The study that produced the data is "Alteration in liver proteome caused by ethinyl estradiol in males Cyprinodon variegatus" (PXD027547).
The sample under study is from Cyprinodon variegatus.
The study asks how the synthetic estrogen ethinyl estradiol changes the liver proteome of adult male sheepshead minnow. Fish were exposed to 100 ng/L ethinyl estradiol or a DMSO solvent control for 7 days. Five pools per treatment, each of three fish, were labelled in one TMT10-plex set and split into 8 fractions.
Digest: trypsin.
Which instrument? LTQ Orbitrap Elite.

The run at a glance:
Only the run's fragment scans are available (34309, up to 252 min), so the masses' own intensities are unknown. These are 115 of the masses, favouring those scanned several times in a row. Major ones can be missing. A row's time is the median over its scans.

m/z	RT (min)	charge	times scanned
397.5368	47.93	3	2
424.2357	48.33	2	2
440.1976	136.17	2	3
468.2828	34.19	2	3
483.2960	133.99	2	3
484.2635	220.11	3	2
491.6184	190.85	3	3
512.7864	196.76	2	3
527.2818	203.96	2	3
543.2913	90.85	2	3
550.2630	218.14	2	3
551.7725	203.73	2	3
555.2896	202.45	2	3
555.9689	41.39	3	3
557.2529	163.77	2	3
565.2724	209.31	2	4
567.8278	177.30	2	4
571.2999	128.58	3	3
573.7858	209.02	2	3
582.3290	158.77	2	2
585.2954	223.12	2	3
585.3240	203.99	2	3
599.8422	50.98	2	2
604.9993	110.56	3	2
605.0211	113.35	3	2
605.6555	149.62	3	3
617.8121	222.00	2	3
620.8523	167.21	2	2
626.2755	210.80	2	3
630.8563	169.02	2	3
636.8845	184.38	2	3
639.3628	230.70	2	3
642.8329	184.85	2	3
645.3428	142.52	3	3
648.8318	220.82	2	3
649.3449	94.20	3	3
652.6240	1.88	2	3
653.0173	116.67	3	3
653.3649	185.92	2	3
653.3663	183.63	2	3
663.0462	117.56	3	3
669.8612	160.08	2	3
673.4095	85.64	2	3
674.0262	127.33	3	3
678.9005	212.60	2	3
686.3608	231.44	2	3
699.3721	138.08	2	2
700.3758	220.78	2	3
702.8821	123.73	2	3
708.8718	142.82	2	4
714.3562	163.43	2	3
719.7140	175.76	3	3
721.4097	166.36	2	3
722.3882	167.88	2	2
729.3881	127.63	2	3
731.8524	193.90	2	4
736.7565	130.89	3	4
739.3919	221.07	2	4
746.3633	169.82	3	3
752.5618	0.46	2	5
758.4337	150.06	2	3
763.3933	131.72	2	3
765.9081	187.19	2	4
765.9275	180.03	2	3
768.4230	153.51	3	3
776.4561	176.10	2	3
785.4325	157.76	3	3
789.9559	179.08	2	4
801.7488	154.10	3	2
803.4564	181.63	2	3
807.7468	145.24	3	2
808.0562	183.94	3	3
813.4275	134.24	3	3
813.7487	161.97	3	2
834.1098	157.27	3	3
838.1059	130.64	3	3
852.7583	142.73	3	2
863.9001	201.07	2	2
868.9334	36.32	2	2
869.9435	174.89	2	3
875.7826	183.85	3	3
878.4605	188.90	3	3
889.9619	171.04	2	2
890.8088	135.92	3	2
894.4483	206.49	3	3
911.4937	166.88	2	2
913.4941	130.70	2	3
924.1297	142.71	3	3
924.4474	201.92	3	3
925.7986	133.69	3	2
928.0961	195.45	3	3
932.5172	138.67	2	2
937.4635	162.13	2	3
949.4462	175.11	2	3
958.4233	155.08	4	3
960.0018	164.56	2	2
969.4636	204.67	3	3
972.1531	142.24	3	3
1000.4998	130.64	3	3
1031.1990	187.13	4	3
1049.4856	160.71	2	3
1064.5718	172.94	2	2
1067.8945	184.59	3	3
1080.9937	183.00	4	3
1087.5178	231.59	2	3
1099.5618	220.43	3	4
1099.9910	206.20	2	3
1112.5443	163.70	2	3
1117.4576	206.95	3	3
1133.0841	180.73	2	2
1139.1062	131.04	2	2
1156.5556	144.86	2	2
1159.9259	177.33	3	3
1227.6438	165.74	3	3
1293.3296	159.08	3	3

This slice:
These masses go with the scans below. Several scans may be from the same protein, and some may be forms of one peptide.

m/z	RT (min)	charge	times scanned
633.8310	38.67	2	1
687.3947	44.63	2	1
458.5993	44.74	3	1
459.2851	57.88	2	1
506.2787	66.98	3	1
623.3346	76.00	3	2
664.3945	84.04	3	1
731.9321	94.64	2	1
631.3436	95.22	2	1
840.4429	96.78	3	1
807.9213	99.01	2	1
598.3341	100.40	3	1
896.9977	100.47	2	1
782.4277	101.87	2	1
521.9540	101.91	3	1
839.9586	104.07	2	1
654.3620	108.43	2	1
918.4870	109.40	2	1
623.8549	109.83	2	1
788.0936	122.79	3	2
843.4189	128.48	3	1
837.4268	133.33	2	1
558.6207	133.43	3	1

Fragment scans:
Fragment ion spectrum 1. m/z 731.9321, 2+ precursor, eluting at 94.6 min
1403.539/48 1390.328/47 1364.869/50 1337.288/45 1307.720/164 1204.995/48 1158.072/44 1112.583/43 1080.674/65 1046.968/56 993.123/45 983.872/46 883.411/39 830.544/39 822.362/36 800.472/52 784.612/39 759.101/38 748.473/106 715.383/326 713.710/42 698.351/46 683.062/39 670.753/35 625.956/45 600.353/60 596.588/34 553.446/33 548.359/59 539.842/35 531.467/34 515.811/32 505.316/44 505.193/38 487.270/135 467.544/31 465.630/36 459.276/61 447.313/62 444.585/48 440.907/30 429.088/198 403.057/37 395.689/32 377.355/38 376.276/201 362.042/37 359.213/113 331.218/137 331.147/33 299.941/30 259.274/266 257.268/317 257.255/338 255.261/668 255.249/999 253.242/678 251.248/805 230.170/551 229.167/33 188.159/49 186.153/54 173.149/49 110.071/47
Explained peaks: 376.276 y1 +K(tmt), 447.313 y2 +A, 548.359 y3 +T, 748.473 y5 +LS, 359.213 b1 +(tmt)-E, 487.270 b2 +Q, 600.353 b3 +L, 715.383 b4 +D, 698.351 b4-NH3, 331.218 a1, 459.276 a2, 230.170 whole tag
Putative peptide: (tmt)-EQLDLSTAK(tmt), probability 99%
Source protein: Dynactin subunit 1 (A0A3Q2CP40)

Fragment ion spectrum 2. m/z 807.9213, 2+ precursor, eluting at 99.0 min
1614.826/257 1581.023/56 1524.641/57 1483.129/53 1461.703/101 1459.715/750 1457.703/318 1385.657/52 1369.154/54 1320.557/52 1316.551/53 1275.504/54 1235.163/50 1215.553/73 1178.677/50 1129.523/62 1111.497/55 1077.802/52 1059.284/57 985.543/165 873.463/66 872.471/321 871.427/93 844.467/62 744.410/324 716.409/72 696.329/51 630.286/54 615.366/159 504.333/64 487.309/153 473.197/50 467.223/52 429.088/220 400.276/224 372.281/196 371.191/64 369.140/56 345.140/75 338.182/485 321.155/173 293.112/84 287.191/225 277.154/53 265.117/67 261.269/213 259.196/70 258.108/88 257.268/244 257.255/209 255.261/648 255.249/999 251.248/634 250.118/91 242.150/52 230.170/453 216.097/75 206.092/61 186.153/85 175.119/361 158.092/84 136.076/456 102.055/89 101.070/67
Explained peaks: 175.119 y1 +R, 338.182 y2 +Y, 467.223 y3 +E, 630.286 y4 +Y, 871.427 y6 +QL, 1215.553 y9 +SQE, 287.191 b1 +(tmt)-G, 400.276 b2 +I, 487.309 b3 +S, 615.366 b4 +Q, 744.410 b5 +E, 872.471 b6 +Q, 985.543 b7 +L, 158.092 y1-NH3, 321.155 y2-NH3, 1111.497 y8-NH3, 259.196 a1, 372.281 a2, 716.409 a5, 844.467 a6, 1614.826 p, 345.140 internal SQE, 371.191 internal EQL, 473.197 internal SQEQ, 101.070 imm. Q, 102.055 imm. E, 136.076 imm. Y, 230.170 whole tag
Putative peptide: (tmt)-GISQEQLYEYR, probability 99%
Source protein: Actinin alpha 4 (A0A3Q2DD20)

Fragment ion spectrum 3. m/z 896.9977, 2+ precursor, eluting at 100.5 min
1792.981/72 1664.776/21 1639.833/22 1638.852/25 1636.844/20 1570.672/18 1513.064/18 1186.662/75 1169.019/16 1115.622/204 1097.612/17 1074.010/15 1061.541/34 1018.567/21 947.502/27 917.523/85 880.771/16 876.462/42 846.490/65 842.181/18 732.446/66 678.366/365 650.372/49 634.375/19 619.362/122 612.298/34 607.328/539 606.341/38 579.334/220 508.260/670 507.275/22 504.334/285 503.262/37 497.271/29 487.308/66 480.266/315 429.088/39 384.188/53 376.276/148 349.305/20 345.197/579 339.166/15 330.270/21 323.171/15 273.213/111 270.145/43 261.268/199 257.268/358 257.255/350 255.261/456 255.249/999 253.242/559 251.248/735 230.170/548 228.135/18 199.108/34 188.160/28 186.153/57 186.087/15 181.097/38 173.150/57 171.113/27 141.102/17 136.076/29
Explained peaks: 376.276 y1 +K(tmt), 504.334 y2 +Q, 619.362 y3 +D, 732.446 y4 +L, 846.490 y5 +N, 917.523 y6 +A, 1018.567 y7 +T, 1115.622 y8 +P, 1186.662 y9 +A, 345.197 b1 +(tmt)-D, 508.260 b2 +Y, 607.328 b3 +V, 678.366 b4 +A, 876.462 b6 +PT, 947.502 b7 +A, 1061.541 b8 +N, 487.308 y2-NH3, 1097.612 y8-H2O, 480.266 a2, 579.334 a3, 650.372 a4, 1792.981 p, 171.113 internal VA, 181.097 internal PT-H2O, 186.087 internal AN, 199.108 internal PT, 228.135 internal NL, 270.145 internal APT, 384.188 internal PTAN, 497.271 internal PTANL, 612.298 internal PTANLD, 136.076 imm. Y, 230.170 whole tag
Putative peptide: (tmt)-DYVAPTANLDQK(tmt), probability 99%
Source protein: Staphylococcal nuclease domain-containing protein (A0A3Q2CS05)

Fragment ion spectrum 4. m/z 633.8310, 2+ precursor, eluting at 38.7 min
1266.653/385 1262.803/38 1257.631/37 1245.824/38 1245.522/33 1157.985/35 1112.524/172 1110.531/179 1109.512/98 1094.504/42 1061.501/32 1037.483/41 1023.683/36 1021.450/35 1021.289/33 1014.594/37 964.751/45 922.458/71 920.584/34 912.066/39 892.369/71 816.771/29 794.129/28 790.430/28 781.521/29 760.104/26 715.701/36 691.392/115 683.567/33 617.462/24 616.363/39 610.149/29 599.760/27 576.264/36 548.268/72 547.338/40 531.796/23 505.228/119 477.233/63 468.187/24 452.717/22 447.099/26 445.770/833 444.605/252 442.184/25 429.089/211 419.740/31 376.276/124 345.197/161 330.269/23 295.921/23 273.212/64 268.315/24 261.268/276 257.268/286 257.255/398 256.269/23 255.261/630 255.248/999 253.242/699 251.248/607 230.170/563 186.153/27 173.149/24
Explained peaks: 376.276 y1 +K(tmt), 547.338 y3 +GN, 691.392 y5 +GS, 922.458 y7 +C(cam)A, 345.197 b1 +(tmt)-D, 505.228 b2 +C(cam), 576.264 b3 +A, 616.363 y4-H2O, 477.233 a2, 548.268 a3, 1266.653 p, 230.170 whole tag
Putative peptide: (tmt)-DC(cam)AGSGNK(tmt), probability 50%
Source protein: Ssu-2 homolog, related sequence 1 (A0A3Q2E3I5), if the peptide is right

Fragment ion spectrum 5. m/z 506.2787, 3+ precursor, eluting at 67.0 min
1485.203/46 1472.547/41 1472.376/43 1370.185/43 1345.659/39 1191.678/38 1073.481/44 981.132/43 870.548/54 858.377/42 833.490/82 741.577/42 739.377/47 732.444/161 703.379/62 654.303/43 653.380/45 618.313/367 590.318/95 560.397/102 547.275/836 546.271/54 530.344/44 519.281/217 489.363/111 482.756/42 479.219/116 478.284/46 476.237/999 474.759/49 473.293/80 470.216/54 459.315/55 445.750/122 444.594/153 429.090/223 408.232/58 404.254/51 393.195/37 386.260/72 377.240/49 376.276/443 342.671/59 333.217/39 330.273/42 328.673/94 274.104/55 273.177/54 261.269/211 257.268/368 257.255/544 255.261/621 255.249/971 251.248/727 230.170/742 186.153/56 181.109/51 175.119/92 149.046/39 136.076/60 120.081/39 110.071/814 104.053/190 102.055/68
Explained peaks: 376.276 y1 +K(tmt), 489.363 y2 +I, 560.397 y3 +A, 732.444 y5 +GD, 833.490 y6 +T, 476.237 b2 +(tmt)-MD, 547.275 b3 +A, 342.671 b4^2 +H, 393.195 b5^2 +T, 479.219 b7^2 +GD, 470.216 b7-H2O^2, 333.217 a1, 519.281 a3, 274.104 internal TGD, 104.053 imm. M, 110.071 imm. H, 230.170 whole tag
Putative peptide: (tmt)-MDAHTGDAIK(tmt), probability 99%
Source protein: FERM domain containing kindlin 2 (A0A3Q2EK16)

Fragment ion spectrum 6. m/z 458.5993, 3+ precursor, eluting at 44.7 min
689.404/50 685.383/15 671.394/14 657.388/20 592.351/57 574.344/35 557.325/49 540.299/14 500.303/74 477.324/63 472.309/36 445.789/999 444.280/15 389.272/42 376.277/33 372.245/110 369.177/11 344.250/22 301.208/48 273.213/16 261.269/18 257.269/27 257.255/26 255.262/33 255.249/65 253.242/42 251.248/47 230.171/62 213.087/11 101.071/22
Explained peaks: 376.277 y1 +K(tmt), 477.324 y2 +T, 592.351 y3 +D, 689.404 y4 +P, 301.208 b1 +(tmt)-A, 372.245 b2 +A, 500.303 b3 +Q, 557.325 b4 +G, 685.383 b5 +Q, 574.344 y3-H2O, 671.394 y4-H2O, 540.299 b4-NH3, 273.213 a1, 344.250 a2, 472.309 a3, 657.388 a5, 101.071 imm. Q, 230.171 whole tag
Putative peptide: (tmt)-AAQGQPDTK(tmt), probability 99%
Source protein: Staphylococcal nuclease domain-containing protein (A0A3Q2CS05)

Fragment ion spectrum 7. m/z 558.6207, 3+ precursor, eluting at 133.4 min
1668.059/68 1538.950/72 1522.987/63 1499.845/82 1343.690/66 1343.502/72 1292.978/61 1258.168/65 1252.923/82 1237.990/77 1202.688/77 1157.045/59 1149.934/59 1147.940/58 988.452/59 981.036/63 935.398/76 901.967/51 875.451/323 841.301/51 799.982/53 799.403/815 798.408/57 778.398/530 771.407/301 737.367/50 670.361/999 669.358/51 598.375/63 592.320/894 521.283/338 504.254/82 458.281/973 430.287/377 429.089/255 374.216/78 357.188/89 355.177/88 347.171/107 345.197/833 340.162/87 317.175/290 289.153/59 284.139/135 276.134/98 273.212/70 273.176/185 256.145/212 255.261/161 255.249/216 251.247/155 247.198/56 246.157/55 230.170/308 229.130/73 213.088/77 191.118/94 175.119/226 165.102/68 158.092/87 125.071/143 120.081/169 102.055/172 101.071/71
Explained peaks: 175.119 y1 +R, 246.157 y2 +A, 374.216 y3 +Q, 521.283 y4 +F, 592.320 y5 +A, 778.398 y6 +W, 875.451 y7 +P, 345.197 b1 +(tmt)-D, 458.281 b2 +I, 670.361 b4 +PD, 799.403 b5 +E, 158.092 y1-NH3, 229.130 y2-NH3, 357.188 y3-NH3, 504.254 y4-NH3, 430.287 a2, 771.407 a5, 213.088 internal PD, 256.145 internal PW-CO, 276.134 internal FQ, 284.139 internal PW, 347.171 internal AFQ, 355.177 internal PWA, 101.071 imm. Q, 102.055 imm. E, 120.081 imm. F, 230.170 whole tag
Putative peptide: (tmt)-DIPDEPWAFQAR, probability 99%
Source protein: Staphylococcal nuclease domain-containing protein (A0A3Q2CS05)

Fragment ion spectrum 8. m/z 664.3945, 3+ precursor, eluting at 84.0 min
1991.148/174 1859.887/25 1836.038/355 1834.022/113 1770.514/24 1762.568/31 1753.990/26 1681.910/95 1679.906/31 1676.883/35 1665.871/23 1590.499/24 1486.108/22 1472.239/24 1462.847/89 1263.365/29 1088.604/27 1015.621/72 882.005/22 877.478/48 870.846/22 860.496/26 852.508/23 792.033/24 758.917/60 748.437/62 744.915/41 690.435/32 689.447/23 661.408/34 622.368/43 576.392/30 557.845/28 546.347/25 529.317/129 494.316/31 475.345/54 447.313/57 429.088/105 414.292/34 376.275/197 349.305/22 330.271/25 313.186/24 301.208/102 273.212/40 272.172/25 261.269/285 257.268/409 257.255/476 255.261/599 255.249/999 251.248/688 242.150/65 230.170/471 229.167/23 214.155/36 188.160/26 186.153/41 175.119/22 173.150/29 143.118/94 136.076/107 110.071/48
Explained peaks: 376.275 y1 +K(tmt), 475.345 y2 +V, 661.408 y4 +GE, 748.437 y5 +S, 877.478 y6 +E, 1462.847 y9 +K(tmt)EV, 301.208 b1 +(tmt)-A, 414.292 b2 +I, 529.317 b3 +D, 1015.621 b5 +K(tmt)E, 557.845 b6^2 +V, 622.368 b7^2 +E, 758.917 b10^2 +SGE, 273.212 a1, 1991.148 p, 230.170 whole tag
Putative peptide: (tmt)-AIDK(tmt)EVESGEVK(tmt), probability 90%
Source protein: Tripartite motif containing 25 (A0A3Q2DUM8)

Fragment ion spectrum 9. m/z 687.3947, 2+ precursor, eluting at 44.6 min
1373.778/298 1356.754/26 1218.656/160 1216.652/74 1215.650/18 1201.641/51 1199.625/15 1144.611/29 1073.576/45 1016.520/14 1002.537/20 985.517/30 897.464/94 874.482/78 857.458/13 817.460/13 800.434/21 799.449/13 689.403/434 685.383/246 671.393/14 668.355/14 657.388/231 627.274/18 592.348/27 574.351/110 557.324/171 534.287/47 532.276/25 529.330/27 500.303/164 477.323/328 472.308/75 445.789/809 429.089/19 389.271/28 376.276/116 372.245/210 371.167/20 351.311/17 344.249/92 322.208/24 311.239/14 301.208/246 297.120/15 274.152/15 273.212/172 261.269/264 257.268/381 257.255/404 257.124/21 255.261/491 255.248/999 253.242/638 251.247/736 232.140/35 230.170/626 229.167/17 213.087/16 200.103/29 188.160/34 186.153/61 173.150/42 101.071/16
Same neutral mass as scan 6, at another charge and at about the same time. The peaks in common include scan 6's b2, b3, b4, b5, y1, y2, y3 and y4.
Explained peaks: 376.276 y1 +K(tmt), 477.323 y2 +T, 592.348 y3 +D, 689.403 y4 +P, 817.460 y5 +Q, 874.482 y6 +G, 1002.537 y7 +Q, 1073.576 y8 +A, 301.208 b1 +(tmt)-A, 372.245 b2 +A, 500.303 b3 +Q, 557.324 b4 +G, 685.383 b5 +Q, 897.464 b7 +PD, 671.393 y4-H2O, 799.449 y5-H2O, 800.434 y5-NH3, 857.458 y6-NH3, 985.517 y7-NH3, 668.355 b5-NH3, 273.212 a1, 344.249 a2, 472.308 a3, 529.330 a4, 657.388 a5, 1373.778 p, 257.124 internal AQG, 101.071 imm. Q, 230.170 whole tag
Putative peptide: (tmt)-AAQGQPDTK(tmt), probability 99%
Source protein: Staphylococcal nuclease domain-containing protein (A0A3Q2CS05)

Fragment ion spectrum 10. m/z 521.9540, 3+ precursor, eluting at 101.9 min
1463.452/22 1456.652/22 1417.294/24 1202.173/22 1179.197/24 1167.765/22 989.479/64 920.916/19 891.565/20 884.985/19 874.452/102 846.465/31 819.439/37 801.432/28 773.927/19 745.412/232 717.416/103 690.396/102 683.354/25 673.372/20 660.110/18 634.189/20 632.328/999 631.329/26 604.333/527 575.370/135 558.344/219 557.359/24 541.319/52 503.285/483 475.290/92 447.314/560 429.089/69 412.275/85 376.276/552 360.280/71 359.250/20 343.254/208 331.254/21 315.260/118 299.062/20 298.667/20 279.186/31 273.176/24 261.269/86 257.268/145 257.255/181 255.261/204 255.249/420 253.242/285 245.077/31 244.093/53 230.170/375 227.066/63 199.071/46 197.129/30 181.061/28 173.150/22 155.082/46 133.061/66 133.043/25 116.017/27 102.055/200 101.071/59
Explained peaks: 376.276 y1 +K(tmt), 447.314 y2 +A, 575.370 y3 +Q, 690.396 y4 +D, 819.439 y5 +E, 343.254 b1 +(tmt)-L, 503.285 b2 +C(cam), 632.328 b3 +E, 745.412 b4 +L, 874.452 b5 +E, 989.479 b6 +D, 359.250 y1-NH3, 557.359 y3-H2O, 558.344 y3-NH3, 673.372 y4-NH3, 801.432 y5-H2O, 315.260 a1, 475.290 a2, 604.333 a3, 717.416 a4, 227.066 internal ED-H2O, 244.093 internal DQ, 245.077 internal ED, 101.071 imm. Q, 102.055 imm. E, 133.043 imm. C(cam), 230.170 whole tag
Putative peptide: (tmt)-LC(cam)ELEDQAK(tmt), probability 99%
Source protein: Staphylococcal nuclease domain-containing protein (A0A3Q2CS05)

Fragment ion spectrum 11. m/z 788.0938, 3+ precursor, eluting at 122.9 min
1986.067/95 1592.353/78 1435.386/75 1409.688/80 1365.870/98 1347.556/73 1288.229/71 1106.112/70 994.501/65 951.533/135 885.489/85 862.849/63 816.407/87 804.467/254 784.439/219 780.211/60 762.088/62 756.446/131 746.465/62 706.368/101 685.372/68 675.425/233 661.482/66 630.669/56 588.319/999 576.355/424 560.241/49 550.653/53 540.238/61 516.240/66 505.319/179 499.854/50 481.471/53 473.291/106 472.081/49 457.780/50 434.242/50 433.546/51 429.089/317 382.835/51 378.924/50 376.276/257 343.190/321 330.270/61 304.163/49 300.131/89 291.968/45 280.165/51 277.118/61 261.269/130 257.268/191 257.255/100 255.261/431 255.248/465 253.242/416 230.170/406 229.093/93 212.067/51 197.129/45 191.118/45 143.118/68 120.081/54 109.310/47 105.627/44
Explained peaks: 376.276 y1 +K(tmt), 505.319 y2 +E, 576.355 y3 +A, 675.425 y4 +V, 804.467 y5 +E, 951.533 y6 +F, 630.669 y15^3, 473.291 b2 +K(tmt)D, 588.319 b3 +D, 685.372 b4 +P, 343.190 b4^2, 784.439 b5 +V, 885.489 b6 +T, 706.368 b11^2, 280.165 y3-NH3^2, 994.501 y16-NH3^2, 434.242 b6-H2O^2, 330.270 a1, 756.446 a5, 197.129 internal PV, 229.093 internal NN, 277.118 internal FE, 300.131 internal NNA, 120.081 imm. F, 230.170 whole tag
Putative peptide: K(tmt)DDPVTNLNNAFEVAEK(tmt), probability 95%
Source protein: Actinin alpha 4 (A0A3Q2DD20)

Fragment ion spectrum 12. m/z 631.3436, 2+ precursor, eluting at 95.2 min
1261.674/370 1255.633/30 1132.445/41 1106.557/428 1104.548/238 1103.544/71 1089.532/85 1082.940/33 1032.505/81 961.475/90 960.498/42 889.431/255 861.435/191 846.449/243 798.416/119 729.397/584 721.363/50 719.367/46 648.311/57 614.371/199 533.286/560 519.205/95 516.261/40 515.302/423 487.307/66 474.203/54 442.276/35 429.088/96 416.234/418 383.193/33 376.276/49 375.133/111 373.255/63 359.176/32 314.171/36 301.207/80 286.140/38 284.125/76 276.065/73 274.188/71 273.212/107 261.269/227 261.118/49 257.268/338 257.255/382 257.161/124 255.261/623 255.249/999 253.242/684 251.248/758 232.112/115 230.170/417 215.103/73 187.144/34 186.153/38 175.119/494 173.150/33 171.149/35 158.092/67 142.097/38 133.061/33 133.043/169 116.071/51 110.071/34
Explained peaks: 175.119 y1 +R, 274.188 y2 +V, 373.255 y3 +V, 533.286 y4 +C(cam), 648.311 y5 +D, 846.449 y7 +VV, 961.475 y8 +D, 301.207 b1 +(tmt)-A, 416.234 b2 +D, 515.302 b3 +V, 614.371 b4 +V, 729.397 b5 +D, 889.431 b6 +C(cam), 158.092 y1-NH3, 257.161 y2-NH3, 516.261 y4-NH3, 273.212 a1, 487.307 a3, 861.435 a6, 1261.674 p, 314.171 internal DVV, 359.176 internal C(cam)VV, 375.133 internal VDC(cam), 474.203 internal VVDC(cam), 133.043 imm. C(cam), 230.170 whole tag
Putative peptide: (tmt)-ADVVDC(cam)VVR, probability 99%
Source protein: Staphylococcal nuclease domain-containing protein (A0A3Q2CS05)

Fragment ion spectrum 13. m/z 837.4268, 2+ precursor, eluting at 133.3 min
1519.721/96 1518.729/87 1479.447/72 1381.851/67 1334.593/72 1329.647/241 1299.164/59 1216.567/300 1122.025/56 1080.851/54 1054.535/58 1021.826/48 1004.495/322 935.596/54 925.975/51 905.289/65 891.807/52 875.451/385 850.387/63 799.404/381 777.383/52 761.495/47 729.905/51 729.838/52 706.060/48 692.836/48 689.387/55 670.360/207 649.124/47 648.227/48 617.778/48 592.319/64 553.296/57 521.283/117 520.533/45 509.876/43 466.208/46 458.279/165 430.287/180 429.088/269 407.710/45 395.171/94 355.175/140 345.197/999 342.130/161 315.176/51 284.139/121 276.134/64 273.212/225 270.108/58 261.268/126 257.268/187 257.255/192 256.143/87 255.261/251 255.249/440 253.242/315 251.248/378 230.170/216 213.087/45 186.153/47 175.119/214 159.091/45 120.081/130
Same neutral mass as scan 7, at another charge and at about the same time. Recurring here: scan 7's b1, b2, b4, b5, y1, y4, y5 and y7.
Explained peaks: 175.119 y1 +R, 521.283 y4 +FQA, 592.319 y5 +A, 875.451 y7 +PW, 1004.495 y8 +E, 1216.567 y10 +PD, 1329.647 y11 +I, 345.197 b1 +(tmt)-D, 458.279 b2 +I, 670.360 b4 +PD, 799.404 b5 +E, 430.287 a2, 213.087 internal PD, 256.143 internal PW-CO, 276.134 internal FQ, 284.139 internal PW, 342.130 internal PDE, 355.175 internal PWA, 120.081 imm. F, 159.091 imm. W, 230.170 whole tag
Putative peptide: (tmt)-DIPDEPWAFQAR, probability 99%
Source protein: Staphylococcal nuclease domain-containing protein (A0A3Q2CS05)

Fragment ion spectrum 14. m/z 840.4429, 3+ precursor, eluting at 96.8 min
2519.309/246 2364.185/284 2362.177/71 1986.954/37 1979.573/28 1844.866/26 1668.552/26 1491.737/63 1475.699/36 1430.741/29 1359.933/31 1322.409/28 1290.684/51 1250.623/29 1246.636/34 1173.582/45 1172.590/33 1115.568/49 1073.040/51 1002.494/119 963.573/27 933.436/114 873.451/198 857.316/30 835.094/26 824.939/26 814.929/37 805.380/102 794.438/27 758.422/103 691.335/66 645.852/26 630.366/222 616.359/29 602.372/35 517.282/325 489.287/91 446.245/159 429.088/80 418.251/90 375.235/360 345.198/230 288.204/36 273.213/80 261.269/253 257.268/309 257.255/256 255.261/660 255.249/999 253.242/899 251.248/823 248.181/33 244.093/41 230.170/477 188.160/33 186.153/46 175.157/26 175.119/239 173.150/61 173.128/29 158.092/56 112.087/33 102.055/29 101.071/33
Explained peaks: 175.119 y1 +R, 288.204 y2 +L, 375.235 y3 +S, 691.335 y6 +SND, 805.380 y7 +N, 933.436 y8 +Q, 645.852 y9^2 +K(tmt), 345.198 b1 +(tmt)-D, 446.245 b2 +T, 517.282 b3 +A, 630.366 b4 +L, 758.422 b5 +Q, 873.451 b6 +D, 1002.494 b7 +E, 1115.568 b8 +L, 1073.040 b15^2, 158.092 y1-NH3, 814.929 y12-H2O^2, 418.251 a2, 489.287 a3, 602.372 a4, 2519.309 p, 101.071 imm. Q, 102.055 imm. E, 112.087 imm. R-NH3, 230.170 whole tag
Putative peptide: (tmt)-DTALQDELNK(tmt)QNSNDSLR, probability 99%
Source protein: Actinin alpha 4 (A0A3Q2DD20)

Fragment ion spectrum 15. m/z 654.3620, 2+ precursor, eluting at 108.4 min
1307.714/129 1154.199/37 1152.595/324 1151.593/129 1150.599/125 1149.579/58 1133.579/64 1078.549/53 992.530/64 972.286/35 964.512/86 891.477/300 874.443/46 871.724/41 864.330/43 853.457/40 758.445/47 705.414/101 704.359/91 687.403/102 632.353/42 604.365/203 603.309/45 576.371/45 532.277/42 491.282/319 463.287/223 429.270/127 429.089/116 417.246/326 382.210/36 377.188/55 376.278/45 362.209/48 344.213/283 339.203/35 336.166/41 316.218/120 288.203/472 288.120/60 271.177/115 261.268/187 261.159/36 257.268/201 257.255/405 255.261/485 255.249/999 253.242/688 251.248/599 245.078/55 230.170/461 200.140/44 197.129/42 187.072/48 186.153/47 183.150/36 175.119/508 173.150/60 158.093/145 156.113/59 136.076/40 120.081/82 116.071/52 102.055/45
Explained peaks: 175.119 y1 +R, 288.203 y2 +L, 417.246 y3 +E, 532.277 y4 +D, 603.309 y5 +A, 704.359 y6 +T, 964.512 y8 +FI, 344.213 b1 +(tmt)-N, 491.282 b2 +F, 604.365 b3 +I, 705.414 b4 +T, 891.477 b6 +AD, 158.093 y1-NH3, 271.177 y2-NH3, 687.403 b4-H2O, 758.445 b5-H2O, 874.443 b6-NH3, 316.218 a1, 463.287 a2, 576.371 a3, 1307.714 p, 288.120 internal TAD, 362.209 internal FIT, 102.055 imm. E, 120.081 imm. F, 230.170 whole tag
Putative peptide: (tmt)-NFITADELR, probability 99%
Source protein: Actinin alpha 4 (A0A3Q2DD20)

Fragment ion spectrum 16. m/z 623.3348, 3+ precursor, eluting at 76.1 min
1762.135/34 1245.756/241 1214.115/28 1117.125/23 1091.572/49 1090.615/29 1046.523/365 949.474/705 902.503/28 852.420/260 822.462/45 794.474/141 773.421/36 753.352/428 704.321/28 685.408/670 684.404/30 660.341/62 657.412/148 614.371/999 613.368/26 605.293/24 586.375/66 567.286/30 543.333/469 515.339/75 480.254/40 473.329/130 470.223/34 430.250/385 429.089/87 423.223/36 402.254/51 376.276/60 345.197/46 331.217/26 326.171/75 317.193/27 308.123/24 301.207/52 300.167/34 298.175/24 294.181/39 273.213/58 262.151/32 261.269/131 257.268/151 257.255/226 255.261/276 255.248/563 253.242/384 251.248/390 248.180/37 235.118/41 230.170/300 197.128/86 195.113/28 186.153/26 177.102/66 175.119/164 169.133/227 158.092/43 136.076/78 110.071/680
Explained peaks: 175.119 y1 +R, 317.193 y3 +AA, 480.254 y4 +Y, 567.286 y5 +S, 753.352 y7 +EG, 852.420 y8 +V, 949.474 y9 +P, 1046.523 y10 +P, 301.207 b1 +(tmt)-A, 430.250 b2 +E, 543.333 b3 +I, 614.371 b4 +A, 685.408 b5 +A, 822.462 b6 +H, 158.092 y1-NH3, 300.167 y3-NH3, 273.213 a1, 402.254 a2, 515.339 a3, 586.375 a4, 657.412 a5, 794.474 a6, 169.133 internal PV-CO, 195.113 internal PP, 197.128 internal PV, 235.118 internal HP, 294.181 internal PPV, 308.123 internal GSY, 326.171 internal PVE, 423.223 internal PPVE, 470.223 internal PVEGS, 110.071 imm. H, 136.076 imm. Y, 230.170 whole tag
Putative peptide: (tmt)-AEIAAHPPVEGSYAAR, probability 99%
Source protein: Staphylococcal nuclease domain-containing protein (A0A3Q2CS05)

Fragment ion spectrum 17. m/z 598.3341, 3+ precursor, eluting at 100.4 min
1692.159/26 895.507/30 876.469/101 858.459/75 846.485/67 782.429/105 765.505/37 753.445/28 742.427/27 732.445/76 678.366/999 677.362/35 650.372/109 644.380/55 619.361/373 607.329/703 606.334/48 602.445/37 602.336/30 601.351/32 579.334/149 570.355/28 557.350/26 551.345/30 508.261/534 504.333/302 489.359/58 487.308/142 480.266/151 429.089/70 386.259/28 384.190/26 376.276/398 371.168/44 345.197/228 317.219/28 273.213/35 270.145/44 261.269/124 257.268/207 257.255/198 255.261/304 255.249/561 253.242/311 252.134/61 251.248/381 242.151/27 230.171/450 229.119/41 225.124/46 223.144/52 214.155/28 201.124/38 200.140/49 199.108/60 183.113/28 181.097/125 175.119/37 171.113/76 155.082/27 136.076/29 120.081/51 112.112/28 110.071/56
Same neutral mass as scan 3, at another charge and at about the same time. Recurring here: scan 3's b3, b4, b6, y1, y2, y3, y4 and y5.
Explained peaks: 376.276 y1 +K(tmt), 504.333 y2 +Q, 619.361 y3 +D, 732.445 y4 +L, 846.485 y5 +N, 345.197 b1 +(tmt)-D, 508.261 b2 +Y, 607.329 b3 +V, 678.366 b4 +A, 876.469 b6 +PT, 487.308 y2-NH3, 601.351 y3-H2O, 602.336 y3-NH3, 858.459 b6-H2O, 480.266 a2, 579.334 a3, 650.372 a4, 171.113 internal VA, 181.097 internal PT-H2O, 199.108 internal PT, 201.124 internal LD-CO, 229.119 internal LD, 252.134 internal APT-H2O, 270.145 internal APT, 384.190 internal PTAN, 136.076 imm. Y, 230.171 whole tag
Putative peptide: (tmt)-DYVAPTANLDQK(tmt), probability 99%
Source protein: Staphylococcal nuclease domain-containing protein (A0A3Q2CS05)

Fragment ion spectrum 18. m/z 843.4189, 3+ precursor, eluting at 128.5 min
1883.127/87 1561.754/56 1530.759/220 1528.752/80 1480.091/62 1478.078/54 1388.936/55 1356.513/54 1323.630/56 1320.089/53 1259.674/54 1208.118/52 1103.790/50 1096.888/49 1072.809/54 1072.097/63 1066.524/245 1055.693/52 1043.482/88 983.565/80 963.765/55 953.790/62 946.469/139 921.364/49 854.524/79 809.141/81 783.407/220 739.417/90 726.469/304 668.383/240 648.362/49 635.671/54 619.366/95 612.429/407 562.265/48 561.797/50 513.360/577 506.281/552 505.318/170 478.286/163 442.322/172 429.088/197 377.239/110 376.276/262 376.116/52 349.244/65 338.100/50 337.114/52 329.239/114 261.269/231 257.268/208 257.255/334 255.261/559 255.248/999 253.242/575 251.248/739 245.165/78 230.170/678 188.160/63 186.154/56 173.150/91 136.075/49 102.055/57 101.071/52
Explained peaks: 376.276 y1 +K(tmt), 505.318 y2 +E, 668.383 y3 +Y, 783.407 y4 +D, 1043.482 y6 +ME, 329.239 b1 +(tmt)-V, 442.322 b2 +L, 513.360 b3 +A, 612.429 b4 +V, 726.469 b5 +N, 854.524 b6 +Q, 983.565 b7 +E, 376.116 internal MED, 101.071 imm. Q, 102.055 imm. E, 136.075 imm. Y, 230.170 whole tag
Putative peptide: (tmt)-VLAVNQENEQMMEDYEK(tmt), probability 99%
Source protein: Actinin alpha 4 (A0A3Q2DD20)
Likely also present: (tmt)-FELPDDAYEK(tmt) [z=2] - 506.281 b2, 619.366 b3, 739.417 y4, 946.469 b6, 1066.524 y7

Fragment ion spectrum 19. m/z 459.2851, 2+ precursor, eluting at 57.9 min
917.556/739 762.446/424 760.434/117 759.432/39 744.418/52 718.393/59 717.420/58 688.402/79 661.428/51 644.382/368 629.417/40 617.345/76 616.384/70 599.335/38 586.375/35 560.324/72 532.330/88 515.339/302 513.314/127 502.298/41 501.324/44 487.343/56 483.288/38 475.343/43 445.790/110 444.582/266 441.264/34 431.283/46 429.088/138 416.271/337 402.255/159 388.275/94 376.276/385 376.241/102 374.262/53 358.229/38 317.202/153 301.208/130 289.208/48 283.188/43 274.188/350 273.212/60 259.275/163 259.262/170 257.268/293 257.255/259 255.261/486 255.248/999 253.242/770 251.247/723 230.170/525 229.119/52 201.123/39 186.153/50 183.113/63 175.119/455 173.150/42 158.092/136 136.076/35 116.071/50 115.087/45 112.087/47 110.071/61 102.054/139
Explained peaks: no assignments
Putative peptide: unassigned

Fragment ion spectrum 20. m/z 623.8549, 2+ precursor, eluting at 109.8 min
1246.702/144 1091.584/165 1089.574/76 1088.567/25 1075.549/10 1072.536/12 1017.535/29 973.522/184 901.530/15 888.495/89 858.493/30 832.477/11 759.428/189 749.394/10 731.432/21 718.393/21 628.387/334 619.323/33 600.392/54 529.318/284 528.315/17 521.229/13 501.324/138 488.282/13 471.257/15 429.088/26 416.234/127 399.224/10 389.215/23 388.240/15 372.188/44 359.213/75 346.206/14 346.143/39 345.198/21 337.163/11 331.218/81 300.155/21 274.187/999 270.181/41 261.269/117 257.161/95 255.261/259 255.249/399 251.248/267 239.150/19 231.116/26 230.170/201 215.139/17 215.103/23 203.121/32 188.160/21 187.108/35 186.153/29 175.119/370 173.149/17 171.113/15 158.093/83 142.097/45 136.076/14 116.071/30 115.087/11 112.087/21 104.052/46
Explained peaks: 175.119 y1 +R, 274.187 y2 +V, 389.215 y3 +D, 488.282 y4 +V, 619.323 y5 +M, 718.393 y6 +V, 888.495 y8 +GL, 359.213 b1 +(tmt)-E, 416.234 b2 +G, 529.318 b3 +L, 628.387 b4 +V, 759.428 b5 +M, 858.493 b6 +V, 973.522 b7 +D, 158.093 y1-NH3, 257.161 y2-NH3, 372.188 y3-NH3, 471.257 y4-NH3, 331.218 a1, 388.240 a2, 501.324 a3, 600.392 a4, 731.432 a5, 1246.702 p, 171.113 internal GL, 187.108 internal VD-CO, 203.121 internal VM-CO, 215.103 internal VD, 231.116 internal VM, 270.181 internal GLV, 346.143 internal MVD, 104.052 imm. M, 112.087 imm. R-NH3, 230.170 whole tag
Putative peptide: (tmt)-EGLVMVDVR, probability 99%
Source protein: Staphylococcal nuclease domain-containing protein (A0A3Q2CS05)

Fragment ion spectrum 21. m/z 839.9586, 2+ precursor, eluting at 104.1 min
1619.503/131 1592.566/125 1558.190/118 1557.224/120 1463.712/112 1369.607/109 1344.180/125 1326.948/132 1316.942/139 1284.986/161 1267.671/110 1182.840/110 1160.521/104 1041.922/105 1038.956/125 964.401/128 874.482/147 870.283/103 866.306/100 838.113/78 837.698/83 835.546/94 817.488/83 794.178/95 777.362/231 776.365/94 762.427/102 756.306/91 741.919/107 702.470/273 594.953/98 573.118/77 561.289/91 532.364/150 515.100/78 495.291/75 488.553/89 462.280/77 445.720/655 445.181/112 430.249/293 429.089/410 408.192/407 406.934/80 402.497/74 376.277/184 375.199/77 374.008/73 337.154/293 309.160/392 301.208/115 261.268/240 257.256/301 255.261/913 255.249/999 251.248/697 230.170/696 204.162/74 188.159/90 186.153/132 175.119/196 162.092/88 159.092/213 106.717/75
Explained peaks: 376.277 y1 +K(tmt), 532.364 y3 +GV, 702.470 y5 +GL, 301.208 b1 +(tmt)-A, 430.249 b2 +E, 561.289 b3 +M, 777.362 b5 +TD, 230.170 whole tag
Putative peptide: (tmt)-AEMTDAEGLGVK(tmt), probability 90%
Source protein: Dynactin subunit 1 (A0A3Q2CP40)

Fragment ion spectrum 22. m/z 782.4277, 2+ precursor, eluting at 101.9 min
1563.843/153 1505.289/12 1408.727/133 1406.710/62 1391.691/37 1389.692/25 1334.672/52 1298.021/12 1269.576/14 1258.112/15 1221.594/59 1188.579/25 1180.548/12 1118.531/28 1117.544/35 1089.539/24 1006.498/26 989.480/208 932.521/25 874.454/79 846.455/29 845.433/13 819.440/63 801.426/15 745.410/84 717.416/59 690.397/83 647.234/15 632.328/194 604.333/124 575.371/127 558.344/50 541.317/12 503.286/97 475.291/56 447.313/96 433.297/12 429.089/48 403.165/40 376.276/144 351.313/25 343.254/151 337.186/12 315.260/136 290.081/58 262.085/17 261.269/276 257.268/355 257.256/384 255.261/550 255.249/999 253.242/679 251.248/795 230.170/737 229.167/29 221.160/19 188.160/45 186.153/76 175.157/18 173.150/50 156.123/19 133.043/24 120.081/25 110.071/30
Same neutral mass as scan 10, in a different charge state and at about the same time. Shared peaks include that scan's b4, b5, b6, y1, y2, y3, y4 and y5.
Explained peaks: 376.276 y1 +K(tmt), 447.313 y2 +A, 575.371 y3 +Q, 690.397 y4 +D, 819.440 y5 +E, 932.521 y6 +L, 1221.594 y8 +C(cam)E, 343.254 b1 +(tmt)-L, 503.286 b2 +C(cam), 632.328 b3 +E, 745.410 b4 +L, 874.454 b5 +E, 989.480 b6 +D, 1117.544 b7 +Q, 1188.579 b8 +A, 558.344 y3-NH3, 337.186 y4-NH3^2, 801.426 y5-H2O, 315.260 a1, 475.291 a2, 604.333 a3, 717.416 a4, 846.455 a5, 1089.539 a7, 1563.843 p, 403.165 internal C(cam)EL, 133.043 imm. C(cam), 230.170 whole tag
Putative peptide: (tmt)-LC(cam)ELEDQAK(tmt), probability 99%
Source protein: Staphylococcal nuclease domain-containing protein (A0A3Q2CS05)

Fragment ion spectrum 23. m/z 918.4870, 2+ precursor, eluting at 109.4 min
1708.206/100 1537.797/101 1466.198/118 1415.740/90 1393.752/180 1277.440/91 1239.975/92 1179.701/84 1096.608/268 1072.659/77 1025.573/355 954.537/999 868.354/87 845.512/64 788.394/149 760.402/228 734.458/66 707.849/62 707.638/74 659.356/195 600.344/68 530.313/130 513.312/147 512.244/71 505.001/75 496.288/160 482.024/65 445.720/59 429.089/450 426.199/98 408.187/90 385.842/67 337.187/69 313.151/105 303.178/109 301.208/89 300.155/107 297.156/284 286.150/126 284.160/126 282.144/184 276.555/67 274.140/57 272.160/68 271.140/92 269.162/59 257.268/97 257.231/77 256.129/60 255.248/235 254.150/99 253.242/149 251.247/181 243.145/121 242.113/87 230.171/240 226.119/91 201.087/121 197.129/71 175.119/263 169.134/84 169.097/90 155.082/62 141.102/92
Explained peaks: 175.119 y1 +R, 303.178 y2 +Q, 513.312 y4 +PL, 600.344 y5 +S, 954.537 y9, 1025.573 y10 +A, 1096.608 y11 +A, 201.087 b2 +(ac)-AS, 300.155 b3 +V, 286.150 y2-NH3, 496.288 y4-NH3, 760.402 y16-NH3^2, 282.144 b3-H2O, 426.199 b5-H2O, 272.160 a3, 226.119 internal GPA, 242.113 internal SGP, 256.129 internal ASP, 271.140 internal AQA, 274.140 internal SVS, 284.160 internal PVS, 297.156 internal PAQ, 313.151 internal SGPA
Putative peptide: (ac)-ASVSGPAQAAPVSASPLQR, probability 99%
Source protein: Staphylococcal nuclease domain-containing protein (A0A3Q2CS05)

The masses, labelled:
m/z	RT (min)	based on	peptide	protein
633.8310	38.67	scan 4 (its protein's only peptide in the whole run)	(tmt)-DC(cam)AGSGNK(tmt) (only a guess)	Ssu-2 homolog, related sequence 1 (A0A3Q2E3I5), if the peptide is right (rests on one peptide)
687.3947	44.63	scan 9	(tmt)-AAQGQPDTK(tmt)	Staphylococcal nuclease domain-containing protein (A0A3Q2CS05)
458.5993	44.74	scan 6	(tmt)-AAQGQPDTK(tmt)	Staphylococcal nuclease domain-containing protein (A0A3Q2CS05)
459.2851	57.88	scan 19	unknown	-
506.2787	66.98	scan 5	(tmt)-MDAHTGDAIK(tmt)	FERM domain containing kindlin 2 (A0A3Q2EK16)
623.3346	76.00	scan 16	(tmt)-AEIAAHPPVEGSYAAR	Staphylococcal nuclease domain-containing protein (A0A3Q2CS05)
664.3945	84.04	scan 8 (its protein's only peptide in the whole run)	(tmt)-AIDK(tmt)EVESGEVK(tmt)	Tripartite motif containing 25 (A0A3Q2DUM8) (rests on one peptide)
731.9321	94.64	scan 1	(tmt)-EQLDLSTAK(tmt)	Dynactin subunit 1 (A0A3Q2CP40)
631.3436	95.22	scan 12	(tmt)-ADVVDC(cam)VVR	Staphylococcal nuclease domain-containing protein (A0A3Q2CS05)
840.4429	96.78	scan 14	(tmt)-DTALQDELNK(tmt)QNSNDSLR	Actinin alpha 4 (A0A3Q2DD20)
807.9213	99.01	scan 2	(tmt)-GISQEQLYEYR	Actinin alpha 4 (A0A3Q2DD20)
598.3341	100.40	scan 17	(tmt)-DYVAPTANLDQK(tmt)	Staphylococcal nuclease domain-containing protein (A0A3Q2CS05)
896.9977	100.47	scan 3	(tmt)-DYVAPTANLDQK(tmt)	Staphylococcal nuclease domain-containing protein (A0A3Q2CS05)
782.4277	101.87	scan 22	(tmt)-LC(cam)ELEDQAK(tmt)	Staphylococcal nuclease domain-containing protein (A0A3Q2CS05)
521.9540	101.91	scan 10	(tmt)-LC(cam)ELEDQAK(tmt)	Staphylococcal nuclease domain-containing protein (A0A3Q2CS05)
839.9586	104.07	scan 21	(tmt)-AEMTDAEGLGVK(tmt)	Dynactin subunit 1 (A0A3Q2CP40)
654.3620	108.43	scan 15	(tmt)-NFITADELR	Actinin alpha 4 (A0A3Q2DD20)
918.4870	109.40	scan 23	(ac)-ASVSGPAQAAPVSASPLQR	Staphylococcal nuclease domain-containing protein (A0A3Q2CS05)
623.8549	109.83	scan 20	(tmt)-EGLVMVDVR	Staphylococcal nuclease domain-containing protein (A0A3Q2CS05)
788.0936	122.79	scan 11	K(tmt)DDPVTNLNNAFEVAEK(tmt)	Actinin alpha 4 (A0A3Q2DD20)
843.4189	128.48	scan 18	(tmt)-VLAVNQENEQMMEDYEK(tmt)	Actinin alpha 4 (A0A3Q2DD20)
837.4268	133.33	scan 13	(tmt)-DIPDEPWAFQAR	Staphylococcal nuclease domain-containing protein (A0A3Q2CS05)
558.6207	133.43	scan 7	(tmt)-DIPDEPWAFQAR	Staphylococcal nuclease domain-containing protein (A0A3Q2CS05)

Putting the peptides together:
- Scans 1 and 21: 2 peptides of Dynactin subunit 1 (A0A3Q2CP40). These scans cover residues 447-455 and 893-904 of its 1263 residues.
- Scans 2, 11, 14, 15 and 18: 5 peptides of Actinin alpha 4 (A0A3Q2DD20). These scans cover residues 204-220, 271-287, 621-638, 748-758 and 847-855 of its 898 residues.
- Scans 3, 6, 7, 9, 10, 12, 13, 16, 17, 20, 22 and 23: 8 peptides of Staphylococcal nuclease domain-containing protein (A0A3Q2CS05). These scans cover residues 2-20, 62-82, 149-157, 328-339, 717-732, 812-820 and 859-867 of its 911 residues.